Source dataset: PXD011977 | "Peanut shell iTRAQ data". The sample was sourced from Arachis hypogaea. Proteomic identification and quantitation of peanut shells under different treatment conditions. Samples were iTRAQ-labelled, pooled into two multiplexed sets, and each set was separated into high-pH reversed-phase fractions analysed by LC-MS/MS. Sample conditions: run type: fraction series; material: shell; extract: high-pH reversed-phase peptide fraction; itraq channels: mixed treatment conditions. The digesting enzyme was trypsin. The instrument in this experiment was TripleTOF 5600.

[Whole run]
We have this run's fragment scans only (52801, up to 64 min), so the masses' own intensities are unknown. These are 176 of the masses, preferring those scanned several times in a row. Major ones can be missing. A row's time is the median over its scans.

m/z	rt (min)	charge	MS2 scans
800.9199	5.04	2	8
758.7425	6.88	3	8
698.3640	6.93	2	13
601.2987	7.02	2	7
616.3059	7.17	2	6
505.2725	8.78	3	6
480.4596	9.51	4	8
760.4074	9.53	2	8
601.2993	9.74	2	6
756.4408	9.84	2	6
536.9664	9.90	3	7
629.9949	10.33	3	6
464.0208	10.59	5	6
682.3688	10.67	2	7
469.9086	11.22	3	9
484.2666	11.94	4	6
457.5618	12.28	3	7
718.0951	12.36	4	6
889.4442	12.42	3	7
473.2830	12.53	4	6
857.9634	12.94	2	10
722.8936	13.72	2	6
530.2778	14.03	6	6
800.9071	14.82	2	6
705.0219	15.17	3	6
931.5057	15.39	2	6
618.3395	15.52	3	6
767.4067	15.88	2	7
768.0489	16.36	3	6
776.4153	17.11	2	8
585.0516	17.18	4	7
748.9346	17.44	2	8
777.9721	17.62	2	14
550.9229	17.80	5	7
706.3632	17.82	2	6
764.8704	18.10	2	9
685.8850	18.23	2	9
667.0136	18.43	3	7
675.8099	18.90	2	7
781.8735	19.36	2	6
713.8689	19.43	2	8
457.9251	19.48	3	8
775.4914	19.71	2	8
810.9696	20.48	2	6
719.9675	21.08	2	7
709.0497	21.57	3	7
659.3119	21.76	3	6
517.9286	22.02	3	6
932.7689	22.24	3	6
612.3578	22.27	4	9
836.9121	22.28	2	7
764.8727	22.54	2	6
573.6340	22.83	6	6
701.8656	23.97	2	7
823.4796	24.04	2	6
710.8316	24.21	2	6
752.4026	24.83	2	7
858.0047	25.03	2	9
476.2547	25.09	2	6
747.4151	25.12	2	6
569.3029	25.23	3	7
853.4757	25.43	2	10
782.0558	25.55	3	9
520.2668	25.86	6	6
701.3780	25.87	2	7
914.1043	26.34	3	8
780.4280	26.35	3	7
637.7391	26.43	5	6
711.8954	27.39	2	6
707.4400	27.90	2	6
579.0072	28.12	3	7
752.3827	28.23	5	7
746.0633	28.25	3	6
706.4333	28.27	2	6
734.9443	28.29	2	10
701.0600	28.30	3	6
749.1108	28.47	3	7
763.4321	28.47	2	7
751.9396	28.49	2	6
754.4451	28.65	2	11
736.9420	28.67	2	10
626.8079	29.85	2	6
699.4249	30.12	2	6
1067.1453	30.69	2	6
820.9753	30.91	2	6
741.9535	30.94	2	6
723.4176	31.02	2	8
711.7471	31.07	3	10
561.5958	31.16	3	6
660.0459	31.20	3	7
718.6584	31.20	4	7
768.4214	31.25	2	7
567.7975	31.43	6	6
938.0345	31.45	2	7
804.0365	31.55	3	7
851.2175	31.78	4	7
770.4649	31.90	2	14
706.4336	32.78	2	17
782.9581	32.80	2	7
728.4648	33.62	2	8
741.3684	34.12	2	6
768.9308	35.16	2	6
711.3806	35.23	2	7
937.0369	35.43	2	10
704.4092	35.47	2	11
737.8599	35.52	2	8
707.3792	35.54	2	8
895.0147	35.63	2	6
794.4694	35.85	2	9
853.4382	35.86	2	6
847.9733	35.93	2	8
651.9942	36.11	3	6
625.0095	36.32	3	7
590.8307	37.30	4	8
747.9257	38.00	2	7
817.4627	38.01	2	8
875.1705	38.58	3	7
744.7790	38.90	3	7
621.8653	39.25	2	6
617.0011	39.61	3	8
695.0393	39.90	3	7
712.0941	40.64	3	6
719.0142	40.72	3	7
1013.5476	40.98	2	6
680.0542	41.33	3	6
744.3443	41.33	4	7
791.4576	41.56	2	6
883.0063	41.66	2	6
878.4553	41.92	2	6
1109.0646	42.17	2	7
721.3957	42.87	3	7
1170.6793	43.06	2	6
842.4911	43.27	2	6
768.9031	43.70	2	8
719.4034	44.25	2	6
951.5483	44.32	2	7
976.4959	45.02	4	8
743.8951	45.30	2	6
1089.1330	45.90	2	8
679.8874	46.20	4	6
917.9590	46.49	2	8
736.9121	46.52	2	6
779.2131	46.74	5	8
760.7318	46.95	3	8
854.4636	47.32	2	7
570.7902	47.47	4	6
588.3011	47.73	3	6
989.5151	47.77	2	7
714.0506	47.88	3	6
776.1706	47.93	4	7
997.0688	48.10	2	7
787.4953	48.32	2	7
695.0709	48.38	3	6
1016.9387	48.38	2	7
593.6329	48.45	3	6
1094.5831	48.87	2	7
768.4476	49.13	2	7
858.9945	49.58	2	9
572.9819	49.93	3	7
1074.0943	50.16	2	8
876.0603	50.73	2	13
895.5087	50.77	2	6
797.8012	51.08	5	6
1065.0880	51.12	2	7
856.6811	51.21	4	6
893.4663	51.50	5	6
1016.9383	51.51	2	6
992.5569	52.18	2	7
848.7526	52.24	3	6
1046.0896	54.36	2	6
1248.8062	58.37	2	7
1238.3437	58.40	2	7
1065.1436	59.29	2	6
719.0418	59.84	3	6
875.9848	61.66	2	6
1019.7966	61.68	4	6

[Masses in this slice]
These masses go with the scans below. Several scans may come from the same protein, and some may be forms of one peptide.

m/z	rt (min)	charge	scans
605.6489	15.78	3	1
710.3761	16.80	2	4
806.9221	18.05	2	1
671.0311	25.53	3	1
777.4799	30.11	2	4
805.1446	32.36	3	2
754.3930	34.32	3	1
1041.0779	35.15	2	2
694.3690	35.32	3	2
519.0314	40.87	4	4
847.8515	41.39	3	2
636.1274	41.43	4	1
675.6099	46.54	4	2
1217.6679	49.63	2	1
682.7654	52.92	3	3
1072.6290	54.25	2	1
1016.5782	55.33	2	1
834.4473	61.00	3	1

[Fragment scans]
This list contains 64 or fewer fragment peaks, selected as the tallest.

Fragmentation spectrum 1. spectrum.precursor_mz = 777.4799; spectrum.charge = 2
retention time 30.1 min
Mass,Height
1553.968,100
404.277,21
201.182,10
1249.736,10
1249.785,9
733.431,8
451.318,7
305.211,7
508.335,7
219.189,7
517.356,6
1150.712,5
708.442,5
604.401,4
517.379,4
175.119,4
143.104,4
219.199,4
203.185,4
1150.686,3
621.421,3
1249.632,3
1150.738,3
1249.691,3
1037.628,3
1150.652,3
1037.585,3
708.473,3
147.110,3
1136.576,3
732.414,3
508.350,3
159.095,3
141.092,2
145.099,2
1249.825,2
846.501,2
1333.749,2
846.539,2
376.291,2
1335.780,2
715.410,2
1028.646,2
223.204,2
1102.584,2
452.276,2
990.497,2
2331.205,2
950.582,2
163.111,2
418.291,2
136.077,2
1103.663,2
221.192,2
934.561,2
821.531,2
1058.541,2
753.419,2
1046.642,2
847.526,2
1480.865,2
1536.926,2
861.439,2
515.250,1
Ions assigned: 451.318 y1, 508.335 y2, 621.421 y3, 708.442 y4, 821.531 y5, 950.582 y6, 1037.628 y7, 1150.686 y8, 404.277 b1, 517.356 b2, 604.401 b3, 733.431 b4, 846.539 b5, 1046.642 b7, 1103.663 b8, 1028.646 b7-H2O, 376.291 a1, 1553.968 parent, 305.211 cleaved tag
ID: [iTRAQ8plex]-VLSEISLGK[iTRAQ8plex] (prob. 0.99)
Source protein: Uncharacterized protein (Ahy_B06g080530, A0A444YI88)

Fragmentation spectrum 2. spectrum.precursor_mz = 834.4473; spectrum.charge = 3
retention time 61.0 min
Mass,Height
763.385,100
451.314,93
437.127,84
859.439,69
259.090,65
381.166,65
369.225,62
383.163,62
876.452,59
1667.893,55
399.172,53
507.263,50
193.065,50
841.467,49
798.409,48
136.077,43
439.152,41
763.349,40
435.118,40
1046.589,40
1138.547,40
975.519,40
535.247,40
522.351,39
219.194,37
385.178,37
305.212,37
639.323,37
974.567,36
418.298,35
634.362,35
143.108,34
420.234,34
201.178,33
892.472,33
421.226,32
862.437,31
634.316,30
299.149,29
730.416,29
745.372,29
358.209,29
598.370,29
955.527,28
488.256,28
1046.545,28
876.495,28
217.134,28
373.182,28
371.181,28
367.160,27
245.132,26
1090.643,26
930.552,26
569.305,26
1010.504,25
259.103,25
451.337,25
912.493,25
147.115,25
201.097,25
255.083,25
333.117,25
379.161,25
Ions assigned: 369.225 y3, 421.226 y7(2+), 420.234 b1, 507.263 b2, 1667.893 y14-NH3
ID: [iTRAQ8plex]-DSPGGPWQFVGLLPLFDPPR at M+2 (prob. 0.30); alternatively something unlisted (prob. 0.70)
Source protein: Plasma membrane ATPase (Ahy_B06g085453, A0A444YUK8), if the peptide is right

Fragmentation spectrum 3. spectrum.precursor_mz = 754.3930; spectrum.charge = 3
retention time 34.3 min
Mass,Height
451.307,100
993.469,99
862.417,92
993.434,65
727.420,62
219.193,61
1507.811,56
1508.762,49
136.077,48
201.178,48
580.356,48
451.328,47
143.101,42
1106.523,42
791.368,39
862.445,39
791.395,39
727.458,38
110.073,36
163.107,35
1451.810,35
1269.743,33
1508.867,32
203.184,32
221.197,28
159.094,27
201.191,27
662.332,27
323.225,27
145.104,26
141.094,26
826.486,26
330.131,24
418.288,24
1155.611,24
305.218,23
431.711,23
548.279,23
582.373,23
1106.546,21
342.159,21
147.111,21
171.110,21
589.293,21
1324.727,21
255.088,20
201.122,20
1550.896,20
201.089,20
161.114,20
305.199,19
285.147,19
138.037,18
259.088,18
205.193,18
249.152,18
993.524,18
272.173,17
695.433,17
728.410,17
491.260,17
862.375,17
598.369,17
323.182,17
Ions assigned: 451.307 y1, 580.356 y2, 727.420 y3, 826.486 y4, 1155.611 y7, 662.332 b4, 791.395 b5, 862.417 b6, 993.469 b7, 1106.546 b8
ID: [iTRAQ8plex]-ADGNEAMIAEEVFEK[iTRAQ8plex] (prob. 0.99)
Source protein: CMP/dCMP-type deaminase domain-containing protein (Ahy_A01g000564, A0A445EKQ0)

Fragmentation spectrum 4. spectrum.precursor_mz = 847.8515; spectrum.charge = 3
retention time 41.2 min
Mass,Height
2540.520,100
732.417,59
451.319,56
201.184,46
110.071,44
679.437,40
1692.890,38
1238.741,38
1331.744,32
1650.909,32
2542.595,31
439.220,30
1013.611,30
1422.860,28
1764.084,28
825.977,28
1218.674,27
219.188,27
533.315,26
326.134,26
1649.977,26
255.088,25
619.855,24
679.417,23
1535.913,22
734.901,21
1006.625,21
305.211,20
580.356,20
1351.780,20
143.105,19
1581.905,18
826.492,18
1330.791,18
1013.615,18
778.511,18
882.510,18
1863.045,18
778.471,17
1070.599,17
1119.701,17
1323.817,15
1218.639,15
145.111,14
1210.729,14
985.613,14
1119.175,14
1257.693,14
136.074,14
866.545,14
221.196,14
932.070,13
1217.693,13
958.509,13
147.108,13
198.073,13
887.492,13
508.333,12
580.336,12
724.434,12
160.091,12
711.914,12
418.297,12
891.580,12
Ions assigned: 451.319 y1, 580.356 y2, 679.437 y3, 778.511 y4, 891.580 y5, 1006.625 y6, 1119.701 y7, 866.545 b2, 1013.615 b3, 1238.741 b5, 1422.860 b7, 1535.913 b8, 825.977 b9(2+), 1764.084 b10, 932.070 b11(2+), 985.613 a3, 305.211 cleaved tag
ID: [iTRAQ8plex]-EK[iTRAQ8plex]FPQIALDLVVEK[iTRAQ8plex] (prob. 0.99)
Source protein: C2H2-type domain-containing protein (Ahy_A08g039428, A0A445BWA0)

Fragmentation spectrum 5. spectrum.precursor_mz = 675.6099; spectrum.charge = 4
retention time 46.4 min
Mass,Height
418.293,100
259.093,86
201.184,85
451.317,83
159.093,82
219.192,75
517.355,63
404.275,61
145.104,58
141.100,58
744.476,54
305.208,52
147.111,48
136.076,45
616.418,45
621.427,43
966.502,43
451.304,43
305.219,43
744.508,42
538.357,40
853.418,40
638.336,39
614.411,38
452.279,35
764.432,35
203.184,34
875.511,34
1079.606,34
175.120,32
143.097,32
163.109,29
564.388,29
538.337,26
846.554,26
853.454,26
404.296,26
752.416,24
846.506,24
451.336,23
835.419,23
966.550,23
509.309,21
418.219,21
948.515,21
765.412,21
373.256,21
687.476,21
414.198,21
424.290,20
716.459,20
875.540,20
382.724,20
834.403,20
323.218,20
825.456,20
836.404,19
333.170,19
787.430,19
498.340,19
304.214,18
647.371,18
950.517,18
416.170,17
Ions assigned: 451.317 y1, 538.357 y2, 764.432 y4, 382.724 y4(2+), 950.517 y5, 452.279 b1, 509.309 b2, 638.336 b3, 853.418 b5, 966.502 b6, 1079.606 b7, 835.419 b5-H2O, 836.404 b5-NH3, 948.515 b6-H2O, 424.290 a1, 414.198 int(ANID), 159.093 imm(W)
ID: [iTRAQ8plex]-FGENTIIANIDTGVWPESK[iTRAQ8plex] (prob. 0.99)
Source protein: a variant or close relative of Subtilisin-like protease (Ahy_B04g073476, A0A444ZQH8)

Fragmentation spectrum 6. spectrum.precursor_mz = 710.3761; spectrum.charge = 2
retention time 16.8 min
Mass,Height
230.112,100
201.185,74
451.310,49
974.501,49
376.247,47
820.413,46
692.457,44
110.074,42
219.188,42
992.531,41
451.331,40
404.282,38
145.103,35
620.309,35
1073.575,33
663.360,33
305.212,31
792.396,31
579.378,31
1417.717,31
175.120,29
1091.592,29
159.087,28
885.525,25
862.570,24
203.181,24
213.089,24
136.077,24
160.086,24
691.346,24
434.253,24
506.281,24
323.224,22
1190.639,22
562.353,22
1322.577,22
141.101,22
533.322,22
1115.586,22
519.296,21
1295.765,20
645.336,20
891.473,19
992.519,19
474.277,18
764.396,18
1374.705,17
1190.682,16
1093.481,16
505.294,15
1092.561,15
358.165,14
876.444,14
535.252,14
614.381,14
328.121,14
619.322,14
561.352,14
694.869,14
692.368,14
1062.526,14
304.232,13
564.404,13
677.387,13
Ions assigned: 230.112 y2, 404.282 b1, 663.360 b4, 792.396 b5, 891.473 b6, 992.519 b7, 1091.592 b8, 1190.639 b9, 213.089 y2-NH3, 974.501 b7-H2O, 1073.575 b8-H2O, 305.212 cleaved tag
ID: [iTRAQ8plex]-VDGSEVTVVPN (prob. 0.99)
Source protein: Subtilisin-like protease (Ahy_B04g073476, A0A444ZQH8)

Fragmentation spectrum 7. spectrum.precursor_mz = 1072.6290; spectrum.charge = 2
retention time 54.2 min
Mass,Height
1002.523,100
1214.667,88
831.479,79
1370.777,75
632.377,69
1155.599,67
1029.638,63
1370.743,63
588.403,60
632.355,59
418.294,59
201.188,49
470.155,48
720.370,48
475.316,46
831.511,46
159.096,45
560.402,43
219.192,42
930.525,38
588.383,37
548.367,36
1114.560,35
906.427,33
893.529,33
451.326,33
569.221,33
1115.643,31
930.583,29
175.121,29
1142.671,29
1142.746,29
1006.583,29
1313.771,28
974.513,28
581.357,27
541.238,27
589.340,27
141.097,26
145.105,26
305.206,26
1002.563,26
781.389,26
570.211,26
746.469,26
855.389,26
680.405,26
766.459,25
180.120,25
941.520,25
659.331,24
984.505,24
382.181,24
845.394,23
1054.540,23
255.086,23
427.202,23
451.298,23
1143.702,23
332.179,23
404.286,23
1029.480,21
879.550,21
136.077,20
Ions assigned: 175.121 y1, 632.377 y6, 1002.523 y10, 1214.667 y12, 1370.777 y14, 418.294 b1, 475.316 b2, 588.403 b3, 831.511 b5, 930.583 b6, 1029.638 b7, 1142.746 b8, 984.505 y10-H2O, 560.402 a3
ID: [iTRAQ8plex]-IGLWGVVLPSADSTLVGR (prob. 0.99)
Source protein: Saccharopine dehydrogenase NADP binding domain-containing protein (Ahy_B10g105625, A0A444X8U6)

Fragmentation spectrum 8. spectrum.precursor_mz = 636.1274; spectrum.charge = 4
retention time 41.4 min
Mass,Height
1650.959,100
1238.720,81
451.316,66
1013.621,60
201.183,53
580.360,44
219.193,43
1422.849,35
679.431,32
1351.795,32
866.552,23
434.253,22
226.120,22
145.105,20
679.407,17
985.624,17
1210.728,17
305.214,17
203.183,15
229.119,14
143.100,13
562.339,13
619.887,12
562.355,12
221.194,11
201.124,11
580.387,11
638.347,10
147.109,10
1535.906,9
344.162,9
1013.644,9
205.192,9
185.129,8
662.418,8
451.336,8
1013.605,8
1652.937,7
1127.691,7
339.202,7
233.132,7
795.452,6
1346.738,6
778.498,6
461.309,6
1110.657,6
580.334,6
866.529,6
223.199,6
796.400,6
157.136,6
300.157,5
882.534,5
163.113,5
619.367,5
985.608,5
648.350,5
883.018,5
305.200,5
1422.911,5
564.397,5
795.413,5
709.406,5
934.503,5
Same neutral mass as scan 4, at another charge and at about the same time. The peaks in common include scan 4's b2, b3, b5, b7, y1, y2, y3 and y4.
Ions assigned: 451.316 y1, 580.360 y2, 679.431 y3, 778.498 y4, 434.253 b1, 866.552 b2, 1013.621 b3, 1110.657 b4, 1238.720 b5, 1351.795 b6, 1422.849 b7, 1650.959 b9, 882.534 b10(2+), 562.355 y2-H2O, 985.624 a3, 1210.728 a5, 185.129 int(IA), 201.124 int(LD-CO), 226.120 int(PQ), 229.119 int(LD), 300.157 int(ALD), 339.202 int(PQI), 638.347 int(PQIALD)
ID: [iTRAQ8plex]-EK[iTRAQ8plex]FPQIALDLVVEK[iTRAQ8plex] (prob. 0.99)
Source protein: C2H2-type domain-containing protein (Ahy_A08g039428, A0A445BWA0)

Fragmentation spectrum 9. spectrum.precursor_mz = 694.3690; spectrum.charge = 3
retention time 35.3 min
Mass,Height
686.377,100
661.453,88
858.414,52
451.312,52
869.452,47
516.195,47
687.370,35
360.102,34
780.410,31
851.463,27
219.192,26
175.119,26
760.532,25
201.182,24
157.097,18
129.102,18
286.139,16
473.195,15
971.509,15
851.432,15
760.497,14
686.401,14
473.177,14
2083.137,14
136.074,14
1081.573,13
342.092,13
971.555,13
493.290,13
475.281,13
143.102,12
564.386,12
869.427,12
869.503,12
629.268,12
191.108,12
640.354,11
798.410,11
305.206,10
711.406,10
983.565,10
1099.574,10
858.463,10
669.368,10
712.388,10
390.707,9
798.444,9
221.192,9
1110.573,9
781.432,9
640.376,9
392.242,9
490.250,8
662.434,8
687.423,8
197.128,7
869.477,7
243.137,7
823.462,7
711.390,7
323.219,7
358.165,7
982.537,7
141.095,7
Ions assigned: 175.119 y1, 490.250 y4, 686.377 y6, 858.414 y8, 971.509 y9, 1099.574 y10, 392.242 b1, 493.290 b2, 640.354 b3, 711.390 b4, 798.444 b5, 869.477 b6, 982.537 b7, 669.368 y6-NH3, 1081.573 y10-H2O, 712.388 y14-H2O(2+), 475.281 b2-H2O, 780.410 b5-H2O, 851.463 b6-H2O, 286.139 int(IGD)
ID: [iTRAQ8plex]-STFASAIQIGDPVSIDR (prob. 0.99)
Source protein: threonine synthase (Ahy_Scaffold9g108573, A0A444WMV1)

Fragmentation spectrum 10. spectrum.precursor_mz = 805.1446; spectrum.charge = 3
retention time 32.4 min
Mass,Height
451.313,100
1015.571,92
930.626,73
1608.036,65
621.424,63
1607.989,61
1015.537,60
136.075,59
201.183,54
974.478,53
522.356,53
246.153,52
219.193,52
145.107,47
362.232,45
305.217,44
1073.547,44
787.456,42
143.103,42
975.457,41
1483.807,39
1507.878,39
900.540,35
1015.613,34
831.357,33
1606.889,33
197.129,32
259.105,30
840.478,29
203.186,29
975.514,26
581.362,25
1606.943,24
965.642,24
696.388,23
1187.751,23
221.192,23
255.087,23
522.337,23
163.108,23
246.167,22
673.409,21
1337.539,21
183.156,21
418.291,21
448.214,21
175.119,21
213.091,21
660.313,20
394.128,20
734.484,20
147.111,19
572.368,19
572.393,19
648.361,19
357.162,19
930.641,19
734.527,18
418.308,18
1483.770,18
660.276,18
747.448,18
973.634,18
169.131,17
Ions assigned: 451.313 y1, 522.356 y2, 621.424 y3, 930.626 y6, 362.232 b1, 572.368 b3, 673.409 b4, 787.456 b5, 900.540 b6, 1015.571 b7, 1483.807 b12, 259.105 int(GNS)
ID: [iTRAQ8plex]-GPITNIDPIGNSPVIVAK[iTRAQ8plex] (prob. 0.99)
Source protein: Hydroxyproline O-arabinosyltransferase-like domain-containing protein (Ahy_B06g085628, A0A444YV49)

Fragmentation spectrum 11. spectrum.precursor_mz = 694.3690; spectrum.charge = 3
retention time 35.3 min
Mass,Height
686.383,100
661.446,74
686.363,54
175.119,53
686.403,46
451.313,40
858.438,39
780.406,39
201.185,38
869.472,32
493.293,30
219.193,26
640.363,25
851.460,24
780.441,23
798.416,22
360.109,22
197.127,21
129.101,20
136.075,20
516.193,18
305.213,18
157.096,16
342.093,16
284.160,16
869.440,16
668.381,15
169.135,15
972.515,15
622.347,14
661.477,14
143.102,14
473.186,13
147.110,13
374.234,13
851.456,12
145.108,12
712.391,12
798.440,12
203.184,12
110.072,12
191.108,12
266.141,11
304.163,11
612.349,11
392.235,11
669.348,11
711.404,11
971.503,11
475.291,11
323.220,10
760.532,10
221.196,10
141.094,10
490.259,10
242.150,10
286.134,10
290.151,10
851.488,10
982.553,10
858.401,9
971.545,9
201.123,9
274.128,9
Same precursor as scan 9 and at about the same time. Shared peaks include scan 9's b4, b5, b6, b7, y1, y4, y6 and y9.
Ions assigned: 175.119 y1, 290.151 y2, 490.259 y4, 686.383 y6, 858.438 y8, 971.503 y9, 493.293 b2, 640.363 b3, 711.404 b4, 798.440 b5, 869.472 b6, 982.553 b7, 668.381 y6-H2O, 669.348 y6-NH3, 712.391 y14-H2O(2+), 622.347 b3-H2O, 780.406 b5-H2O, 851.456 b6-H2O, 284.160 int(PVS), 305.213 cleaved tag
ID: [iTRAQ8plex]-STFASAIQIGDPVSIDR (prob. 0.99)
Source protein: threonine synthase (Ahy_Scaffold9g108573, A0A444WMV1)

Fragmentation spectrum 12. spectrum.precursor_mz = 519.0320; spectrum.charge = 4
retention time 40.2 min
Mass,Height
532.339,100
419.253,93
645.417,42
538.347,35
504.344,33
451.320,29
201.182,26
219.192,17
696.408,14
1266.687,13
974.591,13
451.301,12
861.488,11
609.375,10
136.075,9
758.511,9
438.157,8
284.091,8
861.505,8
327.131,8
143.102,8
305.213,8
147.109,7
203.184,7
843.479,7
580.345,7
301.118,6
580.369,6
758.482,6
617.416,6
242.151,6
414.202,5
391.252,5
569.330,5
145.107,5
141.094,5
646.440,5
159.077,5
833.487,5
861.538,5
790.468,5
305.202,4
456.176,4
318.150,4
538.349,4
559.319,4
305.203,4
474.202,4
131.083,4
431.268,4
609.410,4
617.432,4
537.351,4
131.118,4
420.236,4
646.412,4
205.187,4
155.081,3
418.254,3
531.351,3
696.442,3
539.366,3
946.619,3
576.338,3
Ions assigned: -
ID: no confident match

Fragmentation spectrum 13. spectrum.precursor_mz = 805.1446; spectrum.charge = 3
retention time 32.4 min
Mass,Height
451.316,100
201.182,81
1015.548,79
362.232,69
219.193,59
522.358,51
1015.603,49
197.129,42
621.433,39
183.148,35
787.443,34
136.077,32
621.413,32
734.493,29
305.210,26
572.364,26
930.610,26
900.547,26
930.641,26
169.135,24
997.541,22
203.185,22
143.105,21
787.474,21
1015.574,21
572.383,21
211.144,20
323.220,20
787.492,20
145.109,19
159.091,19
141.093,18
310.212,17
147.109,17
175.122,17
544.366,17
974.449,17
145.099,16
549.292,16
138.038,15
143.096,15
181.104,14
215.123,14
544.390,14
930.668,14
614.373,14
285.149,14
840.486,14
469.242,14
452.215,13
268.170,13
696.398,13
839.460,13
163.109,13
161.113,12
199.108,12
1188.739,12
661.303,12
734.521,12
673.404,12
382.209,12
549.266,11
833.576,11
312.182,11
Same precursor as scan 10 and at about the same time. The peaks in common include that scan's b3, b5, b6, b7, y1, y2, y3 and y6.
Ions assigned: 451.316 y1, 522.358 y2, 621.433 y3, 734.521 y4, 833.576 y5, 930.641 y6, 1188.739 y9, 362.232 b1, 572.364 b3, 787.474 b5, 900.547 b6, 1015.574 b7, 544.366 a3, 310.212 int(PVI), 382.209 int(PIGN), 469.242 int(PIGNS)
ID: [iTRAQ8plex]-GPITNIDPIGNSPVIVAK[iTRAQ8plex] (prob. 0.99)
Source protein: Hydroxyproline O-arabinosyltransferase-like domain-containing protein (Ahy_B06g085628, A0A444YV49)

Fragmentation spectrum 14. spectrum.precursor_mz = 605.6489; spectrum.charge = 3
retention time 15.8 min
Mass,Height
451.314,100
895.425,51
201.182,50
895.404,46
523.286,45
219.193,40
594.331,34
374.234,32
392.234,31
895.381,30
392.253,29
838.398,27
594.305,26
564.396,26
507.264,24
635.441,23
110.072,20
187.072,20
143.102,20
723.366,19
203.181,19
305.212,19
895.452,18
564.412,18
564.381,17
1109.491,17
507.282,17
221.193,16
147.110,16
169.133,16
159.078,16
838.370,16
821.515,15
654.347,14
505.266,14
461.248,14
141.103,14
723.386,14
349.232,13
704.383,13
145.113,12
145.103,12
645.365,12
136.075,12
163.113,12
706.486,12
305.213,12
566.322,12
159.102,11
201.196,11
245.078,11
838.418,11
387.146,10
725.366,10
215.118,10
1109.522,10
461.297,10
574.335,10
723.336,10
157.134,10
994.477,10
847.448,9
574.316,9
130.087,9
Ions assigned: 451.314 y1, 564.396 y2, 635.441 y3, 706.486 y4, 821.515 y5, 523.286 b2, 594.331 b3, 723.366 b4, 838.398 b5, 895.404 b6, 994.477 b7, 1109.522 b8, 505.266 b2-H2O, 566.322 a3, 305.213 cleaved tag
ID: [iTRAQ8plex]-SMAEDGVDAAIK[iTRAQ8plex] (prob. 0.99)
Source protein: glycerol-3-phosphate dehydrogenase (Ahy_B09g098883, A0A444XT88)

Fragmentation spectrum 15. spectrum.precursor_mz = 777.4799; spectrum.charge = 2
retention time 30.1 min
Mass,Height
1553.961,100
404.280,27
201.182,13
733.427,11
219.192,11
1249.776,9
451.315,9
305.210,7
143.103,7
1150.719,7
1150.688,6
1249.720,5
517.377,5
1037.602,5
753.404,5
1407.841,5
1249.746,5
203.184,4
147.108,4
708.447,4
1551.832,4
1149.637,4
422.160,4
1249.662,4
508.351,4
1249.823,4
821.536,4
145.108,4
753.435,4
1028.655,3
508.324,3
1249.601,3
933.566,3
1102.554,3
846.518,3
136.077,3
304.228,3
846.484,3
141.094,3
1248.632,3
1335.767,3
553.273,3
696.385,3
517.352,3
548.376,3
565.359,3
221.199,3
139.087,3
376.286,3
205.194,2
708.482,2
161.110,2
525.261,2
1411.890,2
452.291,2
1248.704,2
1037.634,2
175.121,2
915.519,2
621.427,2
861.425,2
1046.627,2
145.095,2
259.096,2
The same precursor as scan 1 and at about the same time. The peaks in common include that scan's b2, b4, b7, y1, y3, y4, y5 and y8.
Ions assigned: 451.315 y1, 621.427 y3, 708.447 y4, 821.536 y5, 1037.602 y7, 1150.688 y8, 404.280 b1, 517.352 b2, 733.427 b4, 846.518 b5, 933.566 b6, 1046.627 b7, 376.286 a1, 1553.961 parent, 305.210 cleaved tag
ID: [iTRAQ8plex]-VLSEISLGK[iTRAQ8plex] (prob. 0.99)
Source protein: Uncharacterized protein (Ahy_B06g080530, A0A444YI88)

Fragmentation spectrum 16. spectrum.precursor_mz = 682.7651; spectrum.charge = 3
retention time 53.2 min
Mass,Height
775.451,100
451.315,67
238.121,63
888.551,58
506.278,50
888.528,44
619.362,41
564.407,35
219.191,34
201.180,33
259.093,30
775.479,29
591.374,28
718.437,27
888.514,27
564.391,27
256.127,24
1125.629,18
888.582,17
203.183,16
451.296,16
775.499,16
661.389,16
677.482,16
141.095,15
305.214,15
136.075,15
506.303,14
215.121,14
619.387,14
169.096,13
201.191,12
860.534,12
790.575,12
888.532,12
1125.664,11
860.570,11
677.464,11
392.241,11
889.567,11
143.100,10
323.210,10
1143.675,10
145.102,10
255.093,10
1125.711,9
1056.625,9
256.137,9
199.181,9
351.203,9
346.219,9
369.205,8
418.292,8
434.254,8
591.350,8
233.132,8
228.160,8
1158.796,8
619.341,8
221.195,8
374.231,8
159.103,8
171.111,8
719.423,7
Ions assigned: 451.315 y1, 564.407 y2, 677.482 y3, 790.575 y4, 1158.796 y8, 392.241 b1, 506.278 b2, 619.362 b3, 718.437 b4, 775.451 b5, 888.551 b6, 1056.625 b8, 1143.675 b9, 1125.664 b9-H2O, 591.374 a3, 256.127 int(PAS), 305.214 cleaved tag
ID: [iTRAQ8plex]-SNIVGLPASLLLLK[iTRAQ8plex] (prob. 0.99)
Source protein: Uncharacterized protein (Ahy_B06g080530, A0A444YI88)

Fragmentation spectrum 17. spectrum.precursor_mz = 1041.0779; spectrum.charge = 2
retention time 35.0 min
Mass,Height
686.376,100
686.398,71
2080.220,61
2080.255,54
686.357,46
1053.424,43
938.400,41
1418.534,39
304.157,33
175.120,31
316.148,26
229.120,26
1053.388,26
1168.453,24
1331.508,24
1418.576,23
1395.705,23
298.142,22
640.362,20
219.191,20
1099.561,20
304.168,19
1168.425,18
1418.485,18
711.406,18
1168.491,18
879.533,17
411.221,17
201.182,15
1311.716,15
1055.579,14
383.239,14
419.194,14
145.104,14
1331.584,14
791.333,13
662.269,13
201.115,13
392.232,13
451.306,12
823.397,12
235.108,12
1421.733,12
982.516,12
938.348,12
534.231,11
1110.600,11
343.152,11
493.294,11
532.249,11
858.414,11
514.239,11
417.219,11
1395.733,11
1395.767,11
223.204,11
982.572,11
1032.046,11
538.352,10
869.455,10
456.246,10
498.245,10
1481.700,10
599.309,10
The same neutral mass as scan 9, in a different charge state and at about the same time. The peaks in common include scan 9's b2, b3, b4, y1, y6, y8 and y10.
Ions assigned: 175.120 y1, 686.376 y6, 858.414 y8, 1099.561 y10, 493.294 b2, 640.362 b3, 711.406 b4, 869.455 b6, 1110.600 b8, 1395.733 b11, 1032.046 parent-H2O(2+)
ID: [iTRAQ8plex]-STFASAIQIGDPVSIDR (prob. 0.99)
Source protein: threonine synthase (Ahy_Scaffold9g108573, A0A444WMV1)

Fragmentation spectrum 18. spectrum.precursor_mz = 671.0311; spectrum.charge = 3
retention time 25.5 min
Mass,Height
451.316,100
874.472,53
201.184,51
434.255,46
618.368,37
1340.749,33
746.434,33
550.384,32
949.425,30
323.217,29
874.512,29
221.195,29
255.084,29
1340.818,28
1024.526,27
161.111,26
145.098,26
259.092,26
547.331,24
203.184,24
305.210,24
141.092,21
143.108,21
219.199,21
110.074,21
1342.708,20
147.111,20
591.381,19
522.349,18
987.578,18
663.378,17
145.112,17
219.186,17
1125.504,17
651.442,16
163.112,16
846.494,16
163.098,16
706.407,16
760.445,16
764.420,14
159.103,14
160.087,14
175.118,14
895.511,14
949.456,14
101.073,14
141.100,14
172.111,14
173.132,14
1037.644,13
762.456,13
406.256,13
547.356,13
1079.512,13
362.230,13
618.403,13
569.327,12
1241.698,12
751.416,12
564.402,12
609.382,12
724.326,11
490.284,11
Ions assigned: 451.316 y1, 550.384 y2, 651.442 y3, 895.511 y5, 569.327 y7(2+), 434.255 b1, 547.331 b2, 618.368 b3, 746.434 b4, 987.578 b6, 762.456 y4-H2O, 406.256 a1, 305.210 cleaved tag
ID: [iTRAQ8plex]-ELAQQIEDETVK[iTRAQ8plex] (prob. 0.99)
Source protein: DEAD-box ATP-dependent RNA helicase 21 (Ahy_B01g056206, A0A445AYA8)

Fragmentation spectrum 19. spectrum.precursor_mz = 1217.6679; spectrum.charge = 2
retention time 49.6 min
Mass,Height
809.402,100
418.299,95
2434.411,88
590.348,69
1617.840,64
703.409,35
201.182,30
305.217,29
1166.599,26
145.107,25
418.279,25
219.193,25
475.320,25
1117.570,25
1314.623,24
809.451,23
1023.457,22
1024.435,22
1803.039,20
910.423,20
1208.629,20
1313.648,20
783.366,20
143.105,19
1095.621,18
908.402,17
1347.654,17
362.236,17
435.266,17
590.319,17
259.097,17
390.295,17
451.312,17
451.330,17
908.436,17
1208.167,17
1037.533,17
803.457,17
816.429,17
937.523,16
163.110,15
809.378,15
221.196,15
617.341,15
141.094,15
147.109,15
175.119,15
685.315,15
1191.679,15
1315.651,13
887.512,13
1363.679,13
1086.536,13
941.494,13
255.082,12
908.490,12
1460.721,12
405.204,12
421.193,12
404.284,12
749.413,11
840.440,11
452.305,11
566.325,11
Ions assigned: 175.119 y1, 405.204 y3, 803.457 y6, 1117.570 y9, 1347.654 y11, 1460.721 y12, 362.236 b1, 475.320 b2, 590.348 b3, 887.512 b6, 809.402 y14-NH3(2+), 1208.629 parent-H2O(2+)
ID: [iTRAQ8plex]-GIDLPSSITEANEWLVTER (prob. 0.99)
Source protein: Threonine aspartase (Ahy_A08g037450, A0A445BQX5)

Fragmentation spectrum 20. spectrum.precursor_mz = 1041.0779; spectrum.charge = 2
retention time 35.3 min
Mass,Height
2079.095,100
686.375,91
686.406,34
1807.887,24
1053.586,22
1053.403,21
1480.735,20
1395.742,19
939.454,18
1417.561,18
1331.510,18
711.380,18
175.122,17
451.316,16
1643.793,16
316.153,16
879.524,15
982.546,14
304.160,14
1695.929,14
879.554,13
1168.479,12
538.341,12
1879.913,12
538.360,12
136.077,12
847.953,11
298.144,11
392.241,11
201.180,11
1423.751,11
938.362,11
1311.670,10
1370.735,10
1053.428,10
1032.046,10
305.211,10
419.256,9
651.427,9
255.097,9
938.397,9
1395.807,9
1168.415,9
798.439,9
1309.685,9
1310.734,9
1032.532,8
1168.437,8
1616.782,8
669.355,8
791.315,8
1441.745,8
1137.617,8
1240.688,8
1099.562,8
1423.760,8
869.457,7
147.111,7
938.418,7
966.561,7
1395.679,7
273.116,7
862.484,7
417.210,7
Same precursor as scan 17 and at about the same time. Recurring here: that scan's b6, b11, y1, y6 and y10.
Ions assigned: 175.122 y1, 686.375 y6, 1099.562 y10, 1370.735 y13, 1441.745 y14, 392.241 b1, 711.380 b4, 798.439 b5, 869.457 b6, 982.546 b7, 1395.742 b11, 273.116 y2-NH3, 669.355 y6-NH3, 1423.751 y14-H2O, 1032.046 parent-H2O(2+), 1032.532 parent-NH3(2+), 305.211 cleaved tag
ID: [iTRAQ8plex]-STFASAIQIGDPVSIDR (prob. 0.99)
Source protein: threonine synthase (Ahy_Scaffold9g108573, A0A444WMV1)
Probably mixed in: [iTRAQ8plex]-RAETVFEGDGGGYYAWSSPMLSK[iTRAQ8plex], charge 3, m/z 1039.54; its peaks: 451.316 y1, 651.427 y3, 879.524 y5, 1053.586 y7, 1137.617 b7, 1643.793 b13, 1807.887 y14

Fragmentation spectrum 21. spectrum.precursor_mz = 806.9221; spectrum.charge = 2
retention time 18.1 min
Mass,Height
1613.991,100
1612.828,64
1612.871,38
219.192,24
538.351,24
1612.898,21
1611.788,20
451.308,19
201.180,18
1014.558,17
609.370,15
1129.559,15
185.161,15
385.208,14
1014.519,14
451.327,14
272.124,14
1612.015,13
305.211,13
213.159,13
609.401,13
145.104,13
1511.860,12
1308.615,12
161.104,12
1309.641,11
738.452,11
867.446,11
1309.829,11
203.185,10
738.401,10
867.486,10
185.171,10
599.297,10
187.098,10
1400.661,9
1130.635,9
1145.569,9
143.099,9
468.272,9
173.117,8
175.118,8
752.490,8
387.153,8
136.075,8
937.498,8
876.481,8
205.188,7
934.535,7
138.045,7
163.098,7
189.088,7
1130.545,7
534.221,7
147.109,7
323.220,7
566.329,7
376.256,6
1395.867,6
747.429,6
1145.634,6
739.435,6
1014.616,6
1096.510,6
Ions assigned: 538.351 y2, 867.486 y5, 1014.558 y6, 1129.559 y7, 1400.661 y10, 213.159 b2, 385.208 b4, 599.297 b6, 185.161 a2, 1612.828 parent, 305.211 cleaved tag
ID: LVGDVDFEEASK[iTRAQ8plex] (prob. 0.85); alternatively something unlisted (prob. 0.15)
Source protein: Uncharacterized protein (Ahy_B06g080530, A0A444YI88)

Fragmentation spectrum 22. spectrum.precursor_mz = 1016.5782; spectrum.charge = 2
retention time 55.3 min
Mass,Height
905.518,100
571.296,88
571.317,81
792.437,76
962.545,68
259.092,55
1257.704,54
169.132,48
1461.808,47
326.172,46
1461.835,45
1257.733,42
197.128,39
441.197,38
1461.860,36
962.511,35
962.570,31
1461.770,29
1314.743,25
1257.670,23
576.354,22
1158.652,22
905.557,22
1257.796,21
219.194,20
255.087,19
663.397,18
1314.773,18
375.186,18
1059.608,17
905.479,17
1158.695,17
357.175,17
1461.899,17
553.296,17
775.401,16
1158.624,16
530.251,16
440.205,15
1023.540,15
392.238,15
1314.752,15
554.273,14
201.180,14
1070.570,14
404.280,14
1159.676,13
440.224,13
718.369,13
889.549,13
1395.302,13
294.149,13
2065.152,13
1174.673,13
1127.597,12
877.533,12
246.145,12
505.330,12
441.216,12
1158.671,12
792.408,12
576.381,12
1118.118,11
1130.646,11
Ions assigned: 246.145 y2, 375.186 y3, 571.317 y5, 718.369 y6, 775.401 y7, 1070.570 y10, 1127.597 y11, 392.238 b1, 505.330 b2, 663.397 b4, 792.437 b5, 905.518 b6, 962.545 b7, 1059.608 b8, 1158.671 b9, 1257.733 b10, 1314.752 b11, 1461.835 b12, 357.175 y3-H2O, 553.296 y5-H2O, 554.273 y5-NH3, 877.533 a6, 326.172 int(PVE), 1159.676 b9 13C
ID: [iTRAQ8plex]-SLASEIGPVVGFPVENL (prob. 0.99)
Source protein: NADP-dependent oxidoreductase domain-containing protein (Ahy_B04g069044, A0A444ZBJ3)

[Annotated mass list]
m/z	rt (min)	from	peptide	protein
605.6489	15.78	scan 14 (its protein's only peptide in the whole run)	[iTRAQ8plex]-SMAEDGVDAAIK[iTRAQ8plex]	glycerol-3-phosphate dehydrogenase (A0A444XT88) (rests on one peptide)
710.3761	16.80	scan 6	[iTRAQ8plex]-VDGSEVTVVPN	Subtilisin-like protease (A0A444ZQH8)
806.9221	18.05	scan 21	LVGDVDFEEASK[iTRAQ8plex]	Uncharacterized protein (A0A444YI88)
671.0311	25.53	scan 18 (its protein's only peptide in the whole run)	[iTRAQ8plex]-ELAQQIEDETVK[iTRAQ8plex]	DEAD-box ATP-dependent RNA helicase 21 (A0A445AYA8) (rests on one peptide)
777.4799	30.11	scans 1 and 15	[iTRAQ8plex]-VLSEISLGK[iTRAQ8plex]	Uncharacterized protein (A0A444YI88)
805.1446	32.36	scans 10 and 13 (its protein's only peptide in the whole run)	[iTRAQ8plex]-GPITNIDPIGNSPVIVAK[iTRAQ8plex]	Hydroxyproline O-arabinosyltransferase-like domain-containing protein (A0A444YV49) (rests on one peptide)
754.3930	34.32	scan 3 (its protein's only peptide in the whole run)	[iTRAQ8plex]-ADGNEAMIAEEVFEK[iTRAQ8plex]	CMP/dCMP-type deaminase domain-containing protein (A0A445EKQ0) (rests on one peptide)
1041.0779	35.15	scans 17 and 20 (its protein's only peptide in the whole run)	[iTRAQ8plex]-STFASAIQIGDPVSIDR	threonine synthase (A0A444WMV1) (rests on one peptide)
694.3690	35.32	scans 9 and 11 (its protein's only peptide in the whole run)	[iTRAQ8plex]-STFASAIQIGDPVSIDR	threonine synthase (A0A444WMV1) (rests on one peptide)
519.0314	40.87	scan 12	unassigned	-
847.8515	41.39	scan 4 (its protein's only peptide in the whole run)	[iTRAQ8plex]-EK[iTRAQ8plex]FPQIALDLVVEK[iTRAQ8plex]	C2H2-type domain-containing protein (A0A445BWA0) (rests on one peptide)
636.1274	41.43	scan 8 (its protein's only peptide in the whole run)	[iTRAQ8plex]-EK[iTRAQ8plex]FPQIALDLVVEK[iTRAQ8plex]	C2H2-type domain-containing protein (A0A445BWA0) (rests on one peptide)
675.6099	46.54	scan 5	[iTRAQ8plex]-FGENTIIANIDTGVWPESK[iTRAQ8plex]	a variant or close relative of Subtilisin-like protease (A0A444ZQH8)
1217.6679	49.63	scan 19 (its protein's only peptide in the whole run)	[iTRAQ8plex]-GIDLPSSITEANEWLVTER	Threonine aspartase (A0A445BQX5) (rests on one peptide)
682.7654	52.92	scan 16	[iTRAQ8plex]-SNIVGLPASLLLLK[iTRAQ8plex]	Uncharacterized protein (A0A444YI88)
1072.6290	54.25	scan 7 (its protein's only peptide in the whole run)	[iTRAQ8plex]-IGLWGVVLPSADSTLVGR	Saccharopine dehydrogenase NADP binding domain-containing protein (A0A444X8U6) (rests on one peptide)
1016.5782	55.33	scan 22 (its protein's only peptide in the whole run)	[iTRAQ8plex]-SLASEIGPVVGFPVENL	NADP-dependent oxidoreductase domain-containing protein (A0A444ZBJ3) (rests on one peptide)
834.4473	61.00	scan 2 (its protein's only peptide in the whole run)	[iTRAQ8plex]-DSPGGPWQFVGLLPLFDPPR at M+2 (only a guess)	Plasma membrane ATPase (A0A444YUK8), if the peptide is right (rests on one peptide)

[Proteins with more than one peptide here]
- Scans 1, 15, 16 and 21: 3 peptides of Uncharacterized protein (Ahy_B06g080530, A0A444YI88). These scans cover residues 177-185, 270-283 and 348-359 of its 395 residues.
- Scans 5 and 6: 2 peptides of Subtilisin-like protease (Ahy_B04g073476, A0A444ZQH8) or of its close relatives.